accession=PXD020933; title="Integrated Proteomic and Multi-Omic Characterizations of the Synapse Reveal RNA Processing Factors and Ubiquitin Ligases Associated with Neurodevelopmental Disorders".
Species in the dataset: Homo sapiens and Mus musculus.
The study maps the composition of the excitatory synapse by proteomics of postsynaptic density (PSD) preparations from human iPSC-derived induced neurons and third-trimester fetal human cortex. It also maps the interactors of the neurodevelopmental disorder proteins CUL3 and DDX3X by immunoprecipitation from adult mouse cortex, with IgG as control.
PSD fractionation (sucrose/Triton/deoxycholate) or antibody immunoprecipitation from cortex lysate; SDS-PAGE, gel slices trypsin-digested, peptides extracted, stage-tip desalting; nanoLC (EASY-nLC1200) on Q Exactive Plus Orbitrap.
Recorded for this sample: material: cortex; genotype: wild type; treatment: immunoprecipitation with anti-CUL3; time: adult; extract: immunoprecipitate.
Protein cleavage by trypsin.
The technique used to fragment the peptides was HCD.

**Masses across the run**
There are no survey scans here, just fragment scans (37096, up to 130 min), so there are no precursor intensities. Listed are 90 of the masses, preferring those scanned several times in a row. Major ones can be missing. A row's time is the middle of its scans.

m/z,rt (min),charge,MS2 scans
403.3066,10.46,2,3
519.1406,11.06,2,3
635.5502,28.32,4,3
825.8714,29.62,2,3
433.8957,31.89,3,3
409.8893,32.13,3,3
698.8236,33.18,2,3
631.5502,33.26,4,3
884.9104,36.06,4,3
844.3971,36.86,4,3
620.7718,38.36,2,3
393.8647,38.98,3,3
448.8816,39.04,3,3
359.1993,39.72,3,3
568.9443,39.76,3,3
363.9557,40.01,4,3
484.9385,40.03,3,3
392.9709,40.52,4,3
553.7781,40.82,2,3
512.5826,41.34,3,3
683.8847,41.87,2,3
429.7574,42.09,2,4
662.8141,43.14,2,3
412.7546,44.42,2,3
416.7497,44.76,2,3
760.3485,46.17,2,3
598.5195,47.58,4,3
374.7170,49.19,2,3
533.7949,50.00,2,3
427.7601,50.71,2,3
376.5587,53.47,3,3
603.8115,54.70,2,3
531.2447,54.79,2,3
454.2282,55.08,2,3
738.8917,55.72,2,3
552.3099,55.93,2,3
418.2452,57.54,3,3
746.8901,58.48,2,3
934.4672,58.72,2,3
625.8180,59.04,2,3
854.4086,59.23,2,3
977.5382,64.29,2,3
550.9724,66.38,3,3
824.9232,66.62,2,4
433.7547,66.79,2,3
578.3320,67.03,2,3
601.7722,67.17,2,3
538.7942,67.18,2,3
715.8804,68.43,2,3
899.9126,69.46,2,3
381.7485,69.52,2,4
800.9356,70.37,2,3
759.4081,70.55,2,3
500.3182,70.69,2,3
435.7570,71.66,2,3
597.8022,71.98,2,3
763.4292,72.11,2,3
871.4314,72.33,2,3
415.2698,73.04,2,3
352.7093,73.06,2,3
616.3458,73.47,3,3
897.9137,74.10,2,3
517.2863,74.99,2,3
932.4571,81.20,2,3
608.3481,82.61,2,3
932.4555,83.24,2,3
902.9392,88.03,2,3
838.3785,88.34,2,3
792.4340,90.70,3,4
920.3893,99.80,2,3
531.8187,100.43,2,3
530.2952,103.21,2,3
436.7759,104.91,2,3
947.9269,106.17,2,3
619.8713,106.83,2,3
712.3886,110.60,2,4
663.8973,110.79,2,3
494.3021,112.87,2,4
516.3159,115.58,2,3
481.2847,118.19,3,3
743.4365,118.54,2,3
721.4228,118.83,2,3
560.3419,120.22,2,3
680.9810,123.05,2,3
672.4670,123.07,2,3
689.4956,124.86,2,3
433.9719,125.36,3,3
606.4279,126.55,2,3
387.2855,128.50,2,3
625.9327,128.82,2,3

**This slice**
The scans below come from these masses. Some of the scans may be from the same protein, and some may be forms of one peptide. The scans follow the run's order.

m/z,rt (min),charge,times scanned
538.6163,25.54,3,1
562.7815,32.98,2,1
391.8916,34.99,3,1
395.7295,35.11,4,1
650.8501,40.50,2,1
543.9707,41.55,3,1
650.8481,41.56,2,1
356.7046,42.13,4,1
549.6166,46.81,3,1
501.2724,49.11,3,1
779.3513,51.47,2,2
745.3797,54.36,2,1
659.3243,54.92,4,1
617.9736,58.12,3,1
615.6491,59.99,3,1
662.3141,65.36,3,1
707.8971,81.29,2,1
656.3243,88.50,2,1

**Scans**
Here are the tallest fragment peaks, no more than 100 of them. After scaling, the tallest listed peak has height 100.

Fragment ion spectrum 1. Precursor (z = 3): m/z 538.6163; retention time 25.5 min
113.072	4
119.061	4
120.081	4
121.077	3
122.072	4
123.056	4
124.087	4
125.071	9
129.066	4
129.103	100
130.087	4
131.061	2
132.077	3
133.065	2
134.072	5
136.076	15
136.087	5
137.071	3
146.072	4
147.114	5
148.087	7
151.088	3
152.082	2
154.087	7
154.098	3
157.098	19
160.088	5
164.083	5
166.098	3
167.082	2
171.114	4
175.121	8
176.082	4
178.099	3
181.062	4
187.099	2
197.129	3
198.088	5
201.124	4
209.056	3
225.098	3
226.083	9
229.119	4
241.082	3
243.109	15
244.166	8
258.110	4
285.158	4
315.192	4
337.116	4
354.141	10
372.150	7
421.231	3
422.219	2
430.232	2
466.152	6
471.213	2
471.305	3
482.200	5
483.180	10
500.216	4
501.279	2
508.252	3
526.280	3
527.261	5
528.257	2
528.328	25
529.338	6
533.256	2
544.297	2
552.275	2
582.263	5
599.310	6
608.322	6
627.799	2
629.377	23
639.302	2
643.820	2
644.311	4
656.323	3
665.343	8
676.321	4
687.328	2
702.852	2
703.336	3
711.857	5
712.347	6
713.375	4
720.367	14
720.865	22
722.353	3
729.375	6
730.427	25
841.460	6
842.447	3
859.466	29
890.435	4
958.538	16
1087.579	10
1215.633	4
Labelled peaks: 147.114 [y1]; 244.166 [y2]; 471.305 [y4]; 528.328 [y5]; 629.377 [y6]; 315.192 [y6(2+)]; 730.427 [y7]; 859.466 [y8]; 430.232 [y8(2+)]; 958.538 [y9]; 1087.579 [y10]; 544.297 [y10(2+)]; 1215.633 [y11]; 608.322 [y11(2+)]; 665.343 [y12(2+)]; 729.375 [y13(2+)]; 157.098 [b2]; 285.158 [b3]; 527.261 [b5]; 130.087 [y1-NH3]; 841.460 [y8-H2O]; 842.447 [y8-NH3]; 421.231 [y8-H2O(2+)]; 720.367 [y13-H2O(2+)]; 720.865 [y13-NH3(2+)]; 129.103 [a2]; 129.066 [internal GA]; 201.124 [internal EV-CO]; 229.119 [internal EV]; 243.109 [internal QN]; 258.110 [internal QE]; 354.141 [internal NQE-H2O]; 372.150 [internal NQE]; 500.216 [internal QNQE]
Potential peptides: {"GVQNQEVETTGARPK": 0.99}

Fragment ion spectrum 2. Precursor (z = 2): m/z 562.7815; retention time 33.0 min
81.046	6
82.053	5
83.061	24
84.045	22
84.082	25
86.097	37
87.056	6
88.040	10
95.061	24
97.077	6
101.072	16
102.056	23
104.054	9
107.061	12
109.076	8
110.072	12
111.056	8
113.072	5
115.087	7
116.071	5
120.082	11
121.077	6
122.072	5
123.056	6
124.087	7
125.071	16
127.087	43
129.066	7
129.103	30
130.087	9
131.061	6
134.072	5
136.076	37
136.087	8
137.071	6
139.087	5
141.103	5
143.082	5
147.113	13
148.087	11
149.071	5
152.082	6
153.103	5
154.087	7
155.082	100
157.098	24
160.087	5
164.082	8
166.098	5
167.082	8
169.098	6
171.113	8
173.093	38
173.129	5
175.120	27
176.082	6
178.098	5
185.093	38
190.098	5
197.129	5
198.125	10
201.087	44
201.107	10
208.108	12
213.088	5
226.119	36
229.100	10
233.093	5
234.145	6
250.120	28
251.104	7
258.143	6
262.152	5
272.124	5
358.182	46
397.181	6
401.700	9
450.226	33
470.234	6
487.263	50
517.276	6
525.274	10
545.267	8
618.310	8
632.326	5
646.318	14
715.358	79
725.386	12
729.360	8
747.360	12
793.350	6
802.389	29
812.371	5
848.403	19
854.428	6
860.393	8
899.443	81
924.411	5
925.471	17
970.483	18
Labelled peaks: 175.120 [y1]; 262.152 [y2]; 487.263 [y4]; 618.310 [y5]; 715.358 [y6]; 358.182 [y6(2+)]; 802.389 [y7]; 401.700 [y7(2+)]; 899.443 [y8]; 450.226 [y8(2+)]; 970.483 [y9]; 155.082 [b2]; 226.119 [b3]; 470.234 [y4-NH3]; 137.071 [b2-H2O]; 208.108 [b3-H2O]; 127.087 [a2]; 198.125 [a3]; 84.045 [imm. Q-NH3]; 101.072 [imm. Q]; 104.054 [imm. M]
Potential peptides: {"GPAPSPMPQSR": 0.99}
Likely interfering peptide: AEAESLYQSK, 2+, precursor 563.28. Ions: 147.113 [y1]; 201.087 [b2]; 234.145 [y2]; 272.124 [b3]; 725.386 [y6]; 854.428 [y7]; 925.471 [y8]

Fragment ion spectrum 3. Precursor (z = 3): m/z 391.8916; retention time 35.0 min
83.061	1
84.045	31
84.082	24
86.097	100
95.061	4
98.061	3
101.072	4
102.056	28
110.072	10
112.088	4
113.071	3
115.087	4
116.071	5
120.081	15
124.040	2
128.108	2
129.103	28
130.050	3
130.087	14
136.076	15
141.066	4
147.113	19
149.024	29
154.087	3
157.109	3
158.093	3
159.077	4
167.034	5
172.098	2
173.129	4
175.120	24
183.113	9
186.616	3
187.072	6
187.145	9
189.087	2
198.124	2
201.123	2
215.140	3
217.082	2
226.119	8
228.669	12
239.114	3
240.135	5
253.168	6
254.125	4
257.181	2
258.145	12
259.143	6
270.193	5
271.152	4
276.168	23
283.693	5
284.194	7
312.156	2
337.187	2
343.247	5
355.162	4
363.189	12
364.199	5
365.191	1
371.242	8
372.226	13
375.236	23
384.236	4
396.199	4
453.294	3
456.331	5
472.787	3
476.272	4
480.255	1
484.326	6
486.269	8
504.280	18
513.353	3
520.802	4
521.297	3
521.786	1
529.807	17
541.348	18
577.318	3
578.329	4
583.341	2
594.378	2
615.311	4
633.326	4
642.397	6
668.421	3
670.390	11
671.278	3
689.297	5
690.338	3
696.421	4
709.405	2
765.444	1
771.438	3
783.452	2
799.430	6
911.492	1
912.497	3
Labelled peaks: 175.120 [y1]; 276.168 [y2]; 375.236 [y3]; 504.280 [y4]; 633.326 [y5]; 690.338 [y6]; 270.193 [b2]; 371.242 [b3]; 484.326 [b4]; 541.348 [b5]; 670.390 [b6]; 799.430 [b7]; 157.109 [y1-H2O]; 158.093 [y1-NH3]; 259.143 [y2-NH3]; 486.269 [y4-H2O]; 615.311 [y5-H2O]; 521.786 [y9-H2O(2+)]; 253.168 [b2-NH3]; 343.247 [a3]; 456.331 [a4]; 513.353 [a5]; 642.397 [a6]; 771.438 [a7]; 84.045 [imm. E-H2O]; 86.097 [imm. L/I]; 102.056 [imm. E]; 112.088 [imm. R-NH3]
Potential peptides: {"LRTLGEEVTR": 0.99}
Likely interfering peptide: LNRPLTLSEK, 3+, precursor 390.90. Ions: 147.113 [y1]; 363.189 [y3]; 384.236 [b3]; 476.272 [y4]; 577.318 [y5]; 594.378 [b5]

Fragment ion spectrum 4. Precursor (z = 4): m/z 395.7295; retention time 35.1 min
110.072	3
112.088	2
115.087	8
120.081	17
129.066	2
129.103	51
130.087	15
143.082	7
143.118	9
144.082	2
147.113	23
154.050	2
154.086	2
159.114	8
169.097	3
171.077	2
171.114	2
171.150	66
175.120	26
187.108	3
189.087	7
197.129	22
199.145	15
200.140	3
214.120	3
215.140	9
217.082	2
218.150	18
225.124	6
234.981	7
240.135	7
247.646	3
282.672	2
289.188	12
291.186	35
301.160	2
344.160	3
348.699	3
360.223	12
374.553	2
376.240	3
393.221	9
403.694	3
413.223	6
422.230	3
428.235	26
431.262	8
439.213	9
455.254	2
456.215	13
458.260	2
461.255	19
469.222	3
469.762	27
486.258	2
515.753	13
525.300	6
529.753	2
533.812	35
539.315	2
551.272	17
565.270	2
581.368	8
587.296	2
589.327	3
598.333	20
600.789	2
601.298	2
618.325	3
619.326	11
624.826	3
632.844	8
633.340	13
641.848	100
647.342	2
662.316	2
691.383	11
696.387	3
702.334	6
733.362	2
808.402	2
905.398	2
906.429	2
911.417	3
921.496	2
Labelled peaks: 175.120 [y1]; 581.368 [y4]; 291.186 [y4(2+)]; 696.387 [y5]; 348.699 [y5(2+)]; 413.223 [y6(2+)]; 469.762 [y7(2+)]; 533.812 [y8(2+)]; 598.333 [y9(2+)]; 641.848 [y10(2+)]; 428.235 [y10(3+)]; 691.383 [y11(2+)]; 461.255 [y11(3+)]; 199.145 [b2]; 282.672 [y4-NH3(2+)]; 808.402 [y6-NH3]; 921.496 [y7-NH3]; 525.300 [y8-NH3(2+)]; 589.327 [y9-H2O(2+)]; 632.844 [y10-H2O(2+)]; 633.340 [y10-NH3(2+)]; 171.150 [a2]; 159.114 [internal VS-CO]; 169.097 [internal VS-H2O]; 187.108 [internal VS]; 189.087 [internal SE-CO]; 217.082 [internal SE]; 458.260 [internal SEKL]; 486.258 [internal KLED]; 110.072 [imm. H]; 112.088 [imm. R-NH3]
Potential peptides: {"VVVSEKLEDLHRR": 0.99}

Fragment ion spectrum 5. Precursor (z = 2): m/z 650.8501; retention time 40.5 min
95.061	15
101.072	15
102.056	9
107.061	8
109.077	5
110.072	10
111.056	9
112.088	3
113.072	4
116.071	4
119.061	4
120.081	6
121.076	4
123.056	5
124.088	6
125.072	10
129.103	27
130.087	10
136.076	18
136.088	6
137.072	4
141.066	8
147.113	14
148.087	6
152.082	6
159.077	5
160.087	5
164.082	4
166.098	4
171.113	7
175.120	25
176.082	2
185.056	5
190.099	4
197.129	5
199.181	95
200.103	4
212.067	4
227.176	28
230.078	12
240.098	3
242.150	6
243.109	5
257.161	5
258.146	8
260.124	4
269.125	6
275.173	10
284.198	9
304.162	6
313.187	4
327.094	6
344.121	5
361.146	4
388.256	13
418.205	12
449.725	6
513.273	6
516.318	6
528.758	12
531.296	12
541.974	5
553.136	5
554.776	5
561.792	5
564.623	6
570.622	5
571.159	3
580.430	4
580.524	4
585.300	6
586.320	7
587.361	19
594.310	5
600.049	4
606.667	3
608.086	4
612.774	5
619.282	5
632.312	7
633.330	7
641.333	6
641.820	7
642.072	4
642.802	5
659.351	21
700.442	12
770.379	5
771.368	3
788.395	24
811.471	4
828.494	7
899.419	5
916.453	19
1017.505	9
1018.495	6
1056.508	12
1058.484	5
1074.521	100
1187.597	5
Labelled peaks: 175.120 [y1]; 304.162 [y2]; 418.205 [y3]; 531.296 [y4]; 659.351 [y5]; 788.395 [y6]; 916.453 [y7]; 1017.505 [y8]; 1074.521 [y9]; 1187.597 [y10]; 594.310 [y10(2+)]; 227.176 [b2]; 284.198 [b3]; 770.379 [y6-H2O]; 771.368 [y6-NH3]; 899.419 [y7-NH3]; 449.725 [y7-H2O(2+)]; 1056.508 [y9-H2O]; 528.758 [y9-H2O(2+)]; 585.300 [y10-H2O(2+)]; 199.181 [a2]; 141.066 [internal GT-H2O]; 159.077 [internal GT]; 171.113 [internal IG]; 242.150 [internal QL]; 101.072 [imm. Q]; 102.056 [imm. E]; 112.088 [imm. R-NH3]
Potential peptides: {"IIGTQEQLNQ[+0.9840]R": 0.98}

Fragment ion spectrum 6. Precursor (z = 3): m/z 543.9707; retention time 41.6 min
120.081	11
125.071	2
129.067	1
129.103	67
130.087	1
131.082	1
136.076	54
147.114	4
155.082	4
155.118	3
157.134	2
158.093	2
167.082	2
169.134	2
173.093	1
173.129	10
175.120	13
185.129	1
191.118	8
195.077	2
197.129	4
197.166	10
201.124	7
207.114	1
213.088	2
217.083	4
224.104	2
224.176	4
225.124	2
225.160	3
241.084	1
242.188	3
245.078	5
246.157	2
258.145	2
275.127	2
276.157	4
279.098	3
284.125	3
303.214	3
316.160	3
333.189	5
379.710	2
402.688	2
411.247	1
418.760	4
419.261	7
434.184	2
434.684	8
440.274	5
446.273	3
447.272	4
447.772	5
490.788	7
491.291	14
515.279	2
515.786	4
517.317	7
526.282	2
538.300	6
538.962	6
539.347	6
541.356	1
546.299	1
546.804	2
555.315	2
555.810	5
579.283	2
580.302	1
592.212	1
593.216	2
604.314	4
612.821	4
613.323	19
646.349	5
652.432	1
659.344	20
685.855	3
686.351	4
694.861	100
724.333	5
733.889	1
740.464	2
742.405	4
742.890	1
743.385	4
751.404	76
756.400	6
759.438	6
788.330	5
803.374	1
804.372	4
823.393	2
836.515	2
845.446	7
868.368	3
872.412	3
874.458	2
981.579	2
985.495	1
Labelled peaks: 175.120 [y1]; 246.157 [y2]; 333.189 [y3]; 446.273 [y4]; 517.317 [y5]; 646.349 [y6]; 759.438 [y7]; 874.458 [y8]; 515.786 [y9(2+)]; 580.302 [y10(2+)]; 659.344 [y12(2+)]; 694.861 [y13(2+)]; 751.404 [y14(2+)]; 242.188 [b2]; 158.093 [y1-NH3]; 316.160 [y3-NH3]; 742.405 [y7-NH3]; 685.855 [y13-H2O(2+)]; 686.351 [y13-NH3(2+)]; 742.890 [y14-NH3(2+)]; 224.176 [b2-H2O]; 225.160 [b2-NH3]; 538.300 [prec-NH3(3+)]; 129.067 [internal AG]; 157.134 [internal LA-CO]; 173.129 [internal IS-CO]; 185.129 [internal LA]; 201.124 [internal IS]
Potential peptides: {"KLAGTERDLEAISAR": 0.99}

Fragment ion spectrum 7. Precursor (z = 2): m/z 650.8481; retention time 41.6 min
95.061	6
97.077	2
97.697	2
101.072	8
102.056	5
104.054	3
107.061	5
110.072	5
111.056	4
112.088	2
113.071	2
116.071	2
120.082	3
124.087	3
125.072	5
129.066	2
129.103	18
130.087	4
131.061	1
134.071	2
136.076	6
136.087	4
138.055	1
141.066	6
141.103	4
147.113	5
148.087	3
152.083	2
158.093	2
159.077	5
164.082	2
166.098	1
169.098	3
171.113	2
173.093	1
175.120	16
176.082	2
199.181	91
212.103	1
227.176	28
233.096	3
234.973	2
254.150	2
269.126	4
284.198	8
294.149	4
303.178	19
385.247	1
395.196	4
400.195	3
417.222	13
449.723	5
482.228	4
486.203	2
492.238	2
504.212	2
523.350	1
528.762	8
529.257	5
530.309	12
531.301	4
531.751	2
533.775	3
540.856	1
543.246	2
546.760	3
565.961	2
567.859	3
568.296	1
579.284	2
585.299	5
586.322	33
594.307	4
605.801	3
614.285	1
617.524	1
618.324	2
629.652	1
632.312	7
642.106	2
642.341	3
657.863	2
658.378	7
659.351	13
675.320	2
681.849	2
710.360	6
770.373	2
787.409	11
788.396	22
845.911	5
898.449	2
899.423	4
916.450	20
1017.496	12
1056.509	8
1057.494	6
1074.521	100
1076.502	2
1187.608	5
Same precursor as scan 5. A modification may sit on another residue here, which would move the fragments between the two sites. The peaks in common include that scan's y1, y5, y6, y7, y8, y9, y10 and y10(2+).
Labelled peaks: 175.120 [y1]; 303.178 [y2]; 417.222 [y3]; 530.309 [y4]; 659.351 [y5]; 788.396 [y6]; 916.450 [y7]; 1017.496 [y8]; 1074.521 [y9]; 1187.608 [y10]; 594.307 [y10(2+)]; 227.176 [b2]; 284.198 [b3]; 385.247 [b4]; 642.341 [b6]; 158.093 [y1-NH3]; 400.195 [y3-NH3]; 898.449 [y7-H2O]; 899.423 [y7-NH3]; 449.723 [y7-H2O(2+)]; 1056.509 [y9-H2O]; 1057.494 [y9-NH3]; 528.762 [y9-H2O(2+)]; 529.257 [y9-NH3(2+)]; 585.299 [y10-H2O(2+)]; 199.181 [a2]; 141.066 [internal GT-H2O]; 159.077 [internal GT]; 171.113 [internal IG]; 101.072 [imm. Q]; 102.056 [imm. E]; 112.088 [imm. R-NH3]
Potential peptides: {"IIGTQEQ[+0.9840]LNQR": 0.98}

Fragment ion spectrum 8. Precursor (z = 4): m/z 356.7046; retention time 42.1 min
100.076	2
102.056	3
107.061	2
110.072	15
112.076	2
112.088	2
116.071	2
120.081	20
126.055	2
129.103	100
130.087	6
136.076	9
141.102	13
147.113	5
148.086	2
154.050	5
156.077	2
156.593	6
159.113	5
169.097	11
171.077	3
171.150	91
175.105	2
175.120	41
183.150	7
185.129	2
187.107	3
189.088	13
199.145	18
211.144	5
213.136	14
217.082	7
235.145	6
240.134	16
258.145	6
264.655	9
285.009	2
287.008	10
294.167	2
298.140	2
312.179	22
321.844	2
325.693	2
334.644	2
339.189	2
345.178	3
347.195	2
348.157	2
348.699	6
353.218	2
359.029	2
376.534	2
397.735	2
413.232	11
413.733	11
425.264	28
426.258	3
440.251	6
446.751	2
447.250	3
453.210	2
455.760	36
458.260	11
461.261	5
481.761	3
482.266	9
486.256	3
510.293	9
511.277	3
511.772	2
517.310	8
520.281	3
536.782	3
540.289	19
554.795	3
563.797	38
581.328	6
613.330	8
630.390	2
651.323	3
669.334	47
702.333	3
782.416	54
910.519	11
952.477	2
Compared with scan 4, the neutral mass is about 156.10 Da lighter. The peaks in common include scan 4's b2 and y1. Shifted by that mass, divided by the ion's charge: scan 4's y4 to 425.264 (y3 here), y4(2+) to 213.136 (y3(2+) here), y5 to 540.289 (y4 here), y8(2+) to 455.760 (y7(2+) here), y9(2+) to 520.281 (y8(2+) here).
Labelled peaks: 175.120 [y1]; 312.179 [y2]; 156.593 [y2(2+)]; 425.264 [y3]; 213.136 [y3(2+)]; 540.289 [y4]; 669.334 [y5]; 782.416 [y6]; 910.519 [y7]; 455.760 [y7(2+)]; 520.281 [y8(2+)]; 563.797 [y9(2+)]; 613.330 [y10(2+)]; 199.145 [b2]; 294.167 [y2-H2O]; 651.323 [y5-H2O]; 446.751 [y7-H2O(2+)]; 447.250 [y7-NH3(2+)]; 511.277 [y8-H2O(2+)]; 511.772 [y8-NH3(2+)]; 554.795 [y9-H2O(2+)]; 171.150 [a2]; 159.113 [internal VS-CO]; 169.097 [internal VS-H2O]; 187.107 [internal VS]; 189.088 [internal SE-CO]; 217.082 [internal SE]; 240.134 [internal EK-H2O]; 258.145 [internal EK]; 345.178 [internal SEK]; 458.260 [internal SEKL]; 486.256 [internal KLED]; 102.056 [imm. E]; 110.072 [imm. H]; 112.088 [imm. R-NH3]
Potential peptides: {"VVVSEKLEDLHR": 0.99}

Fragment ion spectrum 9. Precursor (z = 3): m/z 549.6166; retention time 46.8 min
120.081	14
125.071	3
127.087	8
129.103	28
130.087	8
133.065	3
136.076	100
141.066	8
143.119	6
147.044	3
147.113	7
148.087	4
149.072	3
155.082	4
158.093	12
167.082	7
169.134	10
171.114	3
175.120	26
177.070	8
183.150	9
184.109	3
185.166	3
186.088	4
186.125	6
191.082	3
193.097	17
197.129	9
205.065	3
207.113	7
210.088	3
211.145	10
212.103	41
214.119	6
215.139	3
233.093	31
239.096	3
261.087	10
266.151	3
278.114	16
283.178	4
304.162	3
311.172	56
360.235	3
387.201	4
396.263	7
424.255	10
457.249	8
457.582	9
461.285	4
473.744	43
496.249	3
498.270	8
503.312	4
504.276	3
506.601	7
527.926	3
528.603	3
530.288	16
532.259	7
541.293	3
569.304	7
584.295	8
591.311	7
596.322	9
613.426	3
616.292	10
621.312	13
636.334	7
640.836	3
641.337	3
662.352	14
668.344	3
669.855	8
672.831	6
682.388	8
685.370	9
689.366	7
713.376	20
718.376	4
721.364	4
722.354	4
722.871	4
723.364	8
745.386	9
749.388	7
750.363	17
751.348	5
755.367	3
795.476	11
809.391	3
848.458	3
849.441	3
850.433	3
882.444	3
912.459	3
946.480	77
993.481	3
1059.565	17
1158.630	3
Labelled peaks: 175.120 [y1]; 360.235 [y3]; 461.285 [y4]; 621.312 [y5]; 750.363 [y6]; 849.441 [y7]; 946.480 [y8]; 473.744 [y8(2+)]; 1059.565 [y9]; 530.288 [y9(2+)]; 1158.630 [y10]; 685.370 [y12(2+)]; 457.249 [y12(3+)]; 278.114 [b2]; 158.093 [y1-NH3]; 261.087 [b2-NH3]; 311.172 [internal PNV]; 424.255 [internal PNVL]; 136.076 [imm. Y]; 457.582 [y12(3+) M+1]
Potential peptides: {"YNPNVLPVQ[+0.9840]C[+57.0215]TGKR": 0.99}

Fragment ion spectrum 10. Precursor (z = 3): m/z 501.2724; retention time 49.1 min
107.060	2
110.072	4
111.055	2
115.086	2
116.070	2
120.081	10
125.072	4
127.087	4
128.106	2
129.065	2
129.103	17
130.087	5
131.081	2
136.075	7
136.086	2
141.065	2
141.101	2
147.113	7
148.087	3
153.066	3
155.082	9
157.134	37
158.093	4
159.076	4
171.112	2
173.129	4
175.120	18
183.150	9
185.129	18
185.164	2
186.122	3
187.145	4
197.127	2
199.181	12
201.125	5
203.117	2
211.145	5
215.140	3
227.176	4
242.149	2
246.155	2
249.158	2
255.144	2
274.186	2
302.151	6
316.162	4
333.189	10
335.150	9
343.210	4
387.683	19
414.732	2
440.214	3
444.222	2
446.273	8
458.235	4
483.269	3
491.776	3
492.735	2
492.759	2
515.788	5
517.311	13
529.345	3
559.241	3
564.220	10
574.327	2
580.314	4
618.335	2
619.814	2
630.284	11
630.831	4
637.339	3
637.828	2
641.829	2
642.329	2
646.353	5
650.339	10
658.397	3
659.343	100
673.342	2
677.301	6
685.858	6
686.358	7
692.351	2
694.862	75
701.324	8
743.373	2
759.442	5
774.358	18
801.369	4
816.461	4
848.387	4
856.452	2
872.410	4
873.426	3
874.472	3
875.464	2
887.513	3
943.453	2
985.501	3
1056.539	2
Compared with scan 6, this peptide measures about 128.09 Da lighter. The peaks in common include that scan's y5, y6, y7, y8, y9(2+), y10(2+), y12(2+) and y13(2+).
Labelled peaks: 175.120 [y1]; 246.155 [y2]; 333.189 [y3]; 446.273 [y4]; 517.311 [y5]; 646.353 [y6]; 759.442 [y7]; 874.472 [y8]; 515.788 [y9(2+)]; 580.314 [y10(2+)]; 630.831 [y11(2+)]; 659.343 [y12(2+)]; 694.862 [y13(2+)]; 185.129 [b2]; 242.149 [b3]; 743.373 [b7]; 856.452 [b8]; 985.501 [b9]; 1056.539 [b10]; 158.093 [y1-NH3]; 316.162 [y3-NH3]; 650.339 [y12-H2O(2+)]; 685.858 [y13-H2O(2+)]; 686.358 [y13-NH3(2+)]; 157.134 [a2]; 129.065 [internal AG]; 131.081 [internal GT-CO]; 141.065 [internal GT-H2O]; 159.076 [internal GT]; 173.129 [internal IS-CO]; 201.125 [internal IS]; 444.222 [internal GTER]
Potential peptides: {"LAGTERDLEAISAR": 0.99}

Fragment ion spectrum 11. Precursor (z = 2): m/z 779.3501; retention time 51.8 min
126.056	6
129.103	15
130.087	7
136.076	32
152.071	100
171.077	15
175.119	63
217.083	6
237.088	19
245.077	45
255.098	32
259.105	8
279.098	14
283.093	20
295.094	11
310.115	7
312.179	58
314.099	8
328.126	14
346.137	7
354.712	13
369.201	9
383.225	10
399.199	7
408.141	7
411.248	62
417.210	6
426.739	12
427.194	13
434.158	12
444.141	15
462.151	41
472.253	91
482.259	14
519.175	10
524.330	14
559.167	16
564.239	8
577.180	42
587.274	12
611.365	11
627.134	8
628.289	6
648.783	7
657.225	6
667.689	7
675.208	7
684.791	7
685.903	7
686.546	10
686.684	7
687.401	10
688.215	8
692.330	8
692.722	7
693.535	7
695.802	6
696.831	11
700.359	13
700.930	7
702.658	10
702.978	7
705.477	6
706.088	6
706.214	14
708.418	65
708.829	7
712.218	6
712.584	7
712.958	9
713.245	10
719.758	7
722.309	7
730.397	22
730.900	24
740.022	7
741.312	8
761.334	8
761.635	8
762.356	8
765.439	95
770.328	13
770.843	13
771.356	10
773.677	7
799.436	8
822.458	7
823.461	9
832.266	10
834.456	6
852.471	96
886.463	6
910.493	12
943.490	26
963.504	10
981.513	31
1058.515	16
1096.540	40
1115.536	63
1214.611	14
Labelled peaks: 175.119 [y1]; 312.179 [y2]; 411.248 [y3]; 524.330 [y4]; 981.513 [y7]; 1096.540 [y8]; 462.151 [b3]; 577.180 [b4]; 444.141 [b3-H2O]; 559.167 [b4-H2O]; 434.158 [a3]; 770.843 [prec-NH3(2+)]; 136.076 [imm. Y]
Potential peptides: {"WC[+57.0215]DDYFFIVHR": 0.80, "something else": 0.20}

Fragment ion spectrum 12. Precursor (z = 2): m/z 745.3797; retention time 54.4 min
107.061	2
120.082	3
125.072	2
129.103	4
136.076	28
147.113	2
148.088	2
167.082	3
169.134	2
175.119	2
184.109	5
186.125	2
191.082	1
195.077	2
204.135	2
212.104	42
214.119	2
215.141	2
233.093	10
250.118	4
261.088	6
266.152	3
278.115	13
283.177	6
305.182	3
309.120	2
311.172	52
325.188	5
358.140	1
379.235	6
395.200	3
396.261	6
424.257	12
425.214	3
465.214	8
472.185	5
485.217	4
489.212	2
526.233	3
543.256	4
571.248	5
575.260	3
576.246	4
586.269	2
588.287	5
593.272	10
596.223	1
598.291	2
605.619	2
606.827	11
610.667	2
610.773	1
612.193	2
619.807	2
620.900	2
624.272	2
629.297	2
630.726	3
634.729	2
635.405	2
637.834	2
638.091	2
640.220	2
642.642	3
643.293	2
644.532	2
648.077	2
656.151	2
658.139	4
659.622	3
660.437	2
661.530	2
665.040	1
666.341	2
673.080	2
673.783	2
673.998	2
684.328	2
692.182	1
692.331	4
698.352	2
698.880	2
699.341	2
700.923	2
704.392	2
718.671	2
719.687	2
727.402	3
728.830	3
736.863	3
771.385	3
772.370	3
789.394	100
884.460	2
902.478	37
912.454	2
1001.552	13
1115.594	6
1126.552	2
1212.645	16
Compared with scan 9, the neutral mass is about 157.08 Da lighter. Recurring here: that scan's b2. Moved by the same mass, divided by the ion's charge: scan 9's y6 to 593.272 (y5 here), y8 to 789.394 (y7 here), y8(2+) to 395.200 (y7(2+) here), y9 to 902.478 (y8 here), y10 to 1001.552 (y9 here).
Labelled peaks: 147.113 [y1]; 204.135 [y2]; 305.182 [y3]; 465.214 [y4]; 593.272 [y5]; 789.394 [y7]; 395.200 [y7(2+)]; 902.478 [y8]; 1001.552 [y9]; 1115.594 [y10]; 1212.645 [y11]; 606.827 [y11(2+)]; 278.115 [b2]; 489.212 [b4]; 129.103 [y1-H2O]; 186.125 [y2-H2O]; 575.260 [y5-H2O]; 576.246 [y5-NH3]; 771.385 [y7-H2O]; 772.370 [y7-NH3]; 884.460 [y8-H2O]; 261.088 [b2-NH3]; 358.140 [b3-NH3]; 472.185 [b4-NH3]; 571.248 [b5-NH3]; 250.118 [a2]; 736.863 [prec-NH3(2+)]; 184.109 [internal NP-CO]; 212.104 [internal NP]; 214.119 [internal NV]; 311.172 [internal PNV]; 325.188 [internal PVQ]; 424.257 [internal PNVL]; 425.214 [internal NPNV]; 485.217 [internal PVQC[+57.0215]]; 586.269 [internal PVQC[+57.0215]T]; 643.293 [internal PVQC[+57.0215]TG]; 136.076 [imm. Y]
Potential peptides: {"YNPNVLPVQC[+57.0215]TGK": 0.99}

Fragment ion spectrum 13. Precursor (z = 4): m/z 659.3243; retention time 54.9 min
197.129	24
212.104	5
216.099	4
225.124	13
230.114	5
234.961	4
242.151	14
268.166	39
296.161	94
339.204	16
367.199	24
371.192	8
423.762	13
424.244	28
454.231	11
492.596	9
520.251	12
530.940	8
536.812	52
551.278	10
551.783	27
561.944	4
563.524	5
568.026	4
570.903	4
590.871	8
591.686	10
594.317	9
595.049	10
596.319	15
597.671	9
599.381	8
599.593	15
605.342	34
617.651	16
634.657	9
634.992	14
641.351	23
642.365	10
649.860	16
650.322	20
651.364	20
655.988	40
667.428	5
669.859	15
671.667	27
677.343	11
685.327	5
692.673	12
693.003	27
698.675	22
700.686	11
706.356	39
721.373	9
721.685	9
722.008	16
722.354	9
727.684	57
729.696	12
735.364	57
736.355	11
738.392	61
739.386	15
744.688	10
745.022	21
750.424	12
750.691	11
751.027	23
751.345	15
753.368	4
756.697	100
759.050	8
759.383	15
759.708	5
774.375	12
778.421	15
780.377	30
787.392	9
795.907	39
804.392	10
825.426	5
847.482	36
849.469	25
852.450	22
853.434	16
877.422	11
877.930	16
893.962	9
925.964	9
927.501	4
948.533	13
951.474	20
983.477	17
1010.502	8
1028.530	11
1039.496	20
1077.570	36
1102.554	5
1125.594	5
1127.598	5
Labelled peaks: 423.762 [y7(2+)]; 536.812 [y9(2+)]; 605.342 [y10(2+)]; 669.859 [y11(2+)]; 738.392 [y12(2+)]; 492.596 [y12(3+)]; 795.907 [y13(2+)]; 530.940 [y13(3+)]; 852.450 [y14(2+)]; 925.964 [y15(2+)]; 617.651 [y15(3+)]; 983.477 [y16(2+)]; 655.988 [y16(3+)]; 698.675 [y17(3+)]; 727.684 [y18(3+)]; 756.697 [y19(3+)]; 780.377 [y20(3+)]; 225.124 [b2]; 296.161 [b3]; 367.199 [b4]; 454.231 [b5]; 787.392 [y13-NH3(2+)]; 893.962 [y15-CH4SO(2+)]; 951.474 [y16-CH4SO(2+)]; 197.129 [a2]; 268.166 [a3]; 339.204 [a4]; 212.104 [internal AAS-H2O]; 216.099 [internal SQ]; 230.114 [internal AAS]
Potential peptides: {"[-17.0265]-QLAASSQDM[+15.9949]IDHEHPESTRLTIR": 0.99}

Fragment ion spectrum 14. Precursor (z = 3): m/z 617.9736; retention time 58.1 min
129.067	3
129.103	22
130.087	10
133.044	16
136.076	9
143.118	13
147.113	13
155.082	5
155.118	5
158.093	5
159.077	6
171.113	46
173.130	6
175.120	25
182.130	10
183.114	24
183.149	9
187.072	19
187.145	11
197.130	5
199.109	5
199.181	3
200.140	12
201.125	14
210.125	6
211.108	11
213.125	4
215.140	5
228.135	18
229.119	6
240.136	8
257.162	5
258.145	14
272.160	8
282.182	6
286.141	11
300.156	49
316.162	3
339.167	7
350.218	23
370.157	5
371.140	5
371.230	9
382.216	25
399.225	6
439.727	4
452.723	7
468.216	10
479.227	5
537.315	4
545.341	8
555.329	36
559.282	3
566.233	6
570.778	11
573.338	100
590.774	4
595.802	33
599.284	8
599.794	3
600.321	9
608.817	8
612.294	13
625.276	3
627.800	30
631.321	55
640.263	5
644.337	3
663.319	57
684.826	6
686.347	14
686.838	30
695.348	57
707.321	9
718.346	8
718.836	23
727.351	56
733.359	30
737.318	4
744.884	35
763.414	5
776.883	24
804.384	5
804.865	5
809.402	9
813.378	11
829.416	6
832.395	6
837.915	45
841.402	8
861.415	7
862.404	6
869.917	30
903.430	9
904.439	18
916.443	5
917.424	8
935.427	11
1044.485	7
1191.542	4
Labelled peaks: 175.120 [y1]; 382.216 [y6(2+)]; 439.727 [y7(2+)]; 599.284 [y9(2+)]; 627.800 [y10(2+)]; 663.319 [y11(2+)]; 727.351 [y12(2+)]; 776.883 [y13(2+)]; 841.402 [y14(2+)]; 869.917 [y15(2+)]; 171.113 [b2]; 300.156 [b3]; 399.225 [b4]; 158.093 [y1-NH3]; 350.218 [y6-CH4SO(2+)]; 590.774 [y9-NH3(2+)]; 595.802 [y10-CH4SO(2+)]; 631.321 [y11-CH4SO(2+)]; 695.348 [y12-CH4SO(2+)]; 718.346 [y12-H2O(2+)]; 718.836 [y12-NH3(2+)]; 744.884 [y13-CH4SO(2+)]; 809.402 [y14-CH4SO(2+)]; 832.395 [y14-H2O(2+)]; 837.915 [y15-CH4SO(2+)]; 143.118 [a2]; 272.160 [a3]; 371.230 [a4]; 612.294 [prec-NH3(3+)]; 286.141 [internal GEV]
Potential peptides: {"LGEVQAGW[+3.9949]EDLRATM[+15.9949]R": 0.85, "something else": 0.15}

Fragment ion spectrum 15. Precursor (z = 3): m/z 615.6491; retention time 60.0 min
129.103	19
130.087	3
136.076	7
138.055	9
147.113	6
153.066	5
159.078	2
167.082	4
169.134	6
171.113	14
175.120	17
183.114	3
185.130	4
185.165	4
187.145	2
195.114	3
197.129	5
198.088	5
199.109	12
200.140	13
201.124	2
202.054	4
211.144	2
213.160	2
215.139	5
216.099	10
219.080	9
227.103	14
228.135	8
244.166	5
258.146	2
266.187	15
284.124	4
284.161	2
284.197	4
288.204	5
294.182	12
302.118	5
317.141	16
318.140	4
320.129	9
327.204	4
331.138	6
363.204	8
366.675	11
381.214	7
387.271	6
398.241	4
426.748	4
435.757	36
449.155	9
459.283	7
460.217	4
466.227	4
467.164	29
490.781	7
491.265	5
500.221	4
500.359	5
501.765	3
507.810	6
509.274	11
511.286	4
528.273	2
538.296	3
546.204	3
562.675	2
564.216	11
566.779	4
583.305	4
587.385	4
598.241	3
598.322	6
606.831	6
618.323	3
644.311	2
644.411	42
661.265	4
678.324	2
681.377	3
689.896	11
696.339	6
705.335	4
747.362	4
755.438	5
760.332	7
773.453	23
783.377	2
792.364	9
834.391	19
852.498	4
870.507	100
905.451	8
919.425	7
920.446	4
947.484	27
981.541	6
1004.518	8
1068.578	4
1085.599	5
Labelled peaks: 175.120 [y1]; 288.204 [y2]; 387.271 [y3]; 500.359 [y4]; 587.385 [y5]; 644.411 [y6]; 773.453 [y7]; 870.507 [y8]; 435.757 [y8(2+)]; 1085.599 [y10]; 689.896 [y13(2+)]; 509.274 [y14(3+)]; 219.080 [b2]; 320.129 [b3]; 467.164 [b4]; 564.216 [b5]; 661.265 [b6]; 760.332 [b7]; 755.438 [y7-H2O]; 852.498 [y8-H2O]; 426.748 [y8-H2O(2+)]; 981.541 [y9-NH3]; 490.781 [y9-H2O(2+)]; 1068.578 [y10-NH3]; 681.377 [y13-NH3(2+)]; 302.118 [b3-H2O]; 449.155 [b4-H2O]; 500.221 [b5-CH4SO]; 546.204 [b5-H2O]; 696.339 [b7-CH4SO]; 783.377 [b8-CH4SO]; 169.134 [internal PV-CO]; 183.114 [internal SI-H2O]; 185.165 [internal IV-CO]; 195.114 [internal PP]; 197.129 [internal PV]; 198.088 [internal SQ-H2O]; 199.109 [internal PE-CO]; 201.124 [internal SI]; 213.160 [internal IV]; 216.099 [internal SQ]; 227.103 [internal PE]; 258.146 [internal GSI]; 284.124 [internal PEG]; 284.161 [internal PVS]; 294.182 [internal PPV]; 381.214 [internal PPVS]
Potential peptides: {"AM[+15.9949]TM[+15.9949]PPVSQPEGSIVLR": 0.99}

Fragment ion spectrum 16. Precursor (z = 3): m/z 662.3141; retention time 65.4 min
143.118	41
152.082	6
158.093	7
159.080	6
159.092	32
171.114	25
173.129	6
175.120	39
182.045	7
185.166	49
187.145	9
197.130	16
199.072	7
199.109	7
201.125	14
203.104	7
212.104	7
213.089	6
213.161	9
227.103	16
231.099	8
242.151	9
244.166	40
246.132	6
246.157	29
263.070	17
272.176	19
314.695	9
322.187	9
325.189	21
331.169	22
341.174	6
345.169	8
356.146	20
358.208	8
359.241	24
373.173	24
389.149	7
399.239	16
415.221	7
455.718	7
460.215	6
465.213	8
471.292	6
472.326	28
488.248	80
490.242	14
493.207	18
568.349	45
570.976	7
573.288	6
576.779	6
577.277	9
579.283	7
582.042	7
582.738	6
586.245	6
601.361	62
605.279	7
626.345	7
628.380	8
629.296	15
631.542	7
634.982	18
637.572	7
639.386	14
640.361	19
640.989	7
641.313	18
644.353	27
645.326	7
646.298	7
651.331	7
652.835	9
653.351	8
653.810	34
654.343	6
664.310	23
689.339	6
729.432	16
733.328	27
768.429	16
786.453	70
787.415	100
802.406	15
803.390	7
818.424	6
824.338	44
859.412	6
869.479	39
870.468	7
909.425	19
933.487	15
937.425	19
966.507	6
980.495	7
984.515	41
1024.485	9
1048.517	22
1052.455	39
Labelled peaks: 175.120 [y1]; 246.157 [y2]; 359.241 [y3]; 472.326 [y4]; 729.432 [y6]; 786.453 [y7]; 933.487 [y8]; 1048.517 [y9]; 490.242 [b4]; 577.277 [b5]; 664.310 [b6]; 824.338 [b7]; 937.425 [b8]; 1052.455 [b9]; 158.093 [y1-NH3]; 984.515 [y9-CH4SO]; 646.298 [b6-H2O]; 460.215 [b8-H2O(2+)]; 159.080 [a2]; 909.425 [a8]; 389.149 [internal C[+57.0215]ID]
Potential peptides: {"ADRFSSC[+57.0215]IDM[+15.9949]GQELLAR": 0.99}

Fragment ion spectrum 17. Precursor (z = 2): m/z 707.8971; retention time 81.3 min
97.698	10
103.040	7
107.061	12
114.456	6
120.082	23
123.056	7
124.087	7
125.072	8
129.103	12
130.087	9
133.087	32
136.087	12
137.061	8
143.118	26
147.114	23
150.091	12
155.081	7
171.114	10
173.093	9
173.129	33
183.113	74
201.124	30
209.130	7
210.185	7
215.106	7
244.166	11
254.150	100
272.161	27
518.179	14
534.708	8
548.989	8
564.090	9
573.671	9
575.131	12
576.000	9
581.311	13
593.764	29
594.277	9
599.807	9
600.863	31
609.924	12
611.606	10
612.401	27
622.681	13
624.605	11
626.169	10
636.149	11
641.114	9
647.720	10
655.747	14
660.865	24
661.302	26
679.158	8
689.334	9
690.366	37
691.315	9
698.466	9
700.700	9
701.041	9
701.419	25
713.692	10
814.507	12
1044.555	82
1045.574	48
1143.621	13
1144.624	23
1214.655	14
Labelled peaks: 147.114 [y1]; 701.419 [y6]; 814.507 [y7]; 1044.555 [y9]; 1143.621 [y10]; 1214.655 [y11]; 201.124 [b2]; 272.161 [b3]; 129.103 [y1-H2O]; 130.087 [y1-NH3]; 183.113 [b2-H2O]; 254.150 [b3-H2O]; 173.129 [a2]; 244.166 [a3]
Potential peptides: {"VTAVN[+0.9840]DIAEQLLK": 0.98}

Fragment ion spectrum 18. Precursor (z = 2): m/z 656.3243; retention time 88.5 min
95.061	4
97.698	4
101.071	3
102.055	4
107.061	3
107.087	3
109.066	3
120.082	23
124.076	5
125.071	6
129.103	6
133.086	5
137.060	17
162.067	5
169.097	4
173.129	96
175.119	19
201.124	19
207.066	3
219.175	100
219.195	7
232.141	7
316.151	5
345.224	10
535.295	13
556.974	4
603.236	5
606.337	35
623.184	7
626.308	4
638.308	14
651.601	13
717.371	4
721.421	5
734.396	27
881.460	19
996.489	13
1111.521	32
Labelled peaks: 175.119 [y1]; 232.141 [y2]; 345.224 [y3]; 535.295 [y4]; 606.337 [y5]; 734.396 [y6]; 881.460 [y7]; 996.489 [y8]; 1111.521 [y9]; 201.124 [b2]; 316.151 [b3]; 717.371 [y6-NH3]; 173.129 [a2]; 101.071 [imm. Q]; 120.082 [imm. F]
Potential peptides: {"SLDDFQAW[+3.9949]LGR": 0.90}

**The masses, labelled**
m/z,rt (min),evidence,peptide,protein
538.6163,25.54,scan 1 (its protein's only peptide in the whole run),GVQNQEVETTGARPK,Btbd8 (rests on one peptide)
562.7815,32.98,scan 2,GPAPSPMPQSR,Sptbn2
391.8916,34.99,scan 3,LRTLGEEVTR,Sptbn2
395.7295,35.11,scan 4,VVVSEKLEDLHRR,Sptbn2
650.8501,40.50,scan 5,IIGTQEQLNQ[+0.9840]R,Sptbn2
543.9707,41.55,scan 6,KLAGTERDLEAISAR,Sptbn2
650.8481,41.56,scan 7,IIGTQEQ[+0.9840]LNQR,Sptbn2
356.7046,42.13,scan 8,VVVSEKLEDLHR,Sptbn2
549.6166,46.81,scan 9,YNPNVLPVQ[+0.9840]C[+57.0215]TGKR,Atp1b1
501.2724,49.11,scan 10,LAGTERDLEAISAR,Sptbn2
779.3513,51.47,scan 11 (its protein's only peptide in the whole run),WC[+57.0215]DDYFFIVHR (uncertain),"Cpox, if the peptide is right (rests on one peptide)"
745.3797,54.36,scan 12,YNPNVLPVQC[+57.0215]TGK,Atp1b1
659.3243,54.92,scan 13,[-17.0265]-QLAASSQDM[+15.9949]IDHEHPESTRLTIR,Sptbn2
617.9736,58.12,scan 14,LGEVQAGW[+3.9949]EDLRATM[+15.9949]R,Sptbn2
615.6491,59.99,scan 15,AM[+15.9949]TM[+15.9949]PPVSQPEGSIVLR,Sptbn2
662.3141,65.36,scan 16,ADRFSSC[+57.0215]IDM[+15.9949]GQELLAR,Sptbn2
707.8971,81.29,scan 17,VTAVN[+0.9840]DIAEQLLK,Sptbn2
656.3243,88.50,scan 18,SLDDFQAW[+3.9949]LGR,Sptbn2

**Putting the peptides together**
- Scans 2, 3, 4, 5, 6, 7, 8, 10, 13, 14, 15, 16, 17 and 18: 13 peptides of Spectrin beta chain (Sptbn2, Q68FG2). These scans cover residues 908-920, 929-939, 1000-1014, 1040-1055, 1073-1083, 1124-1133, 1352-1364, 1646-1668, 1960-1976, 2188-2198 and 2352-2368 of its 2388 residues.
- Scans 9 and 12: 2 peptides of Sodium/potassium-transporting ATPase subunit beta-1 (Atp1b1, P14094). These scans cover residues 205-218 of its 304 residues.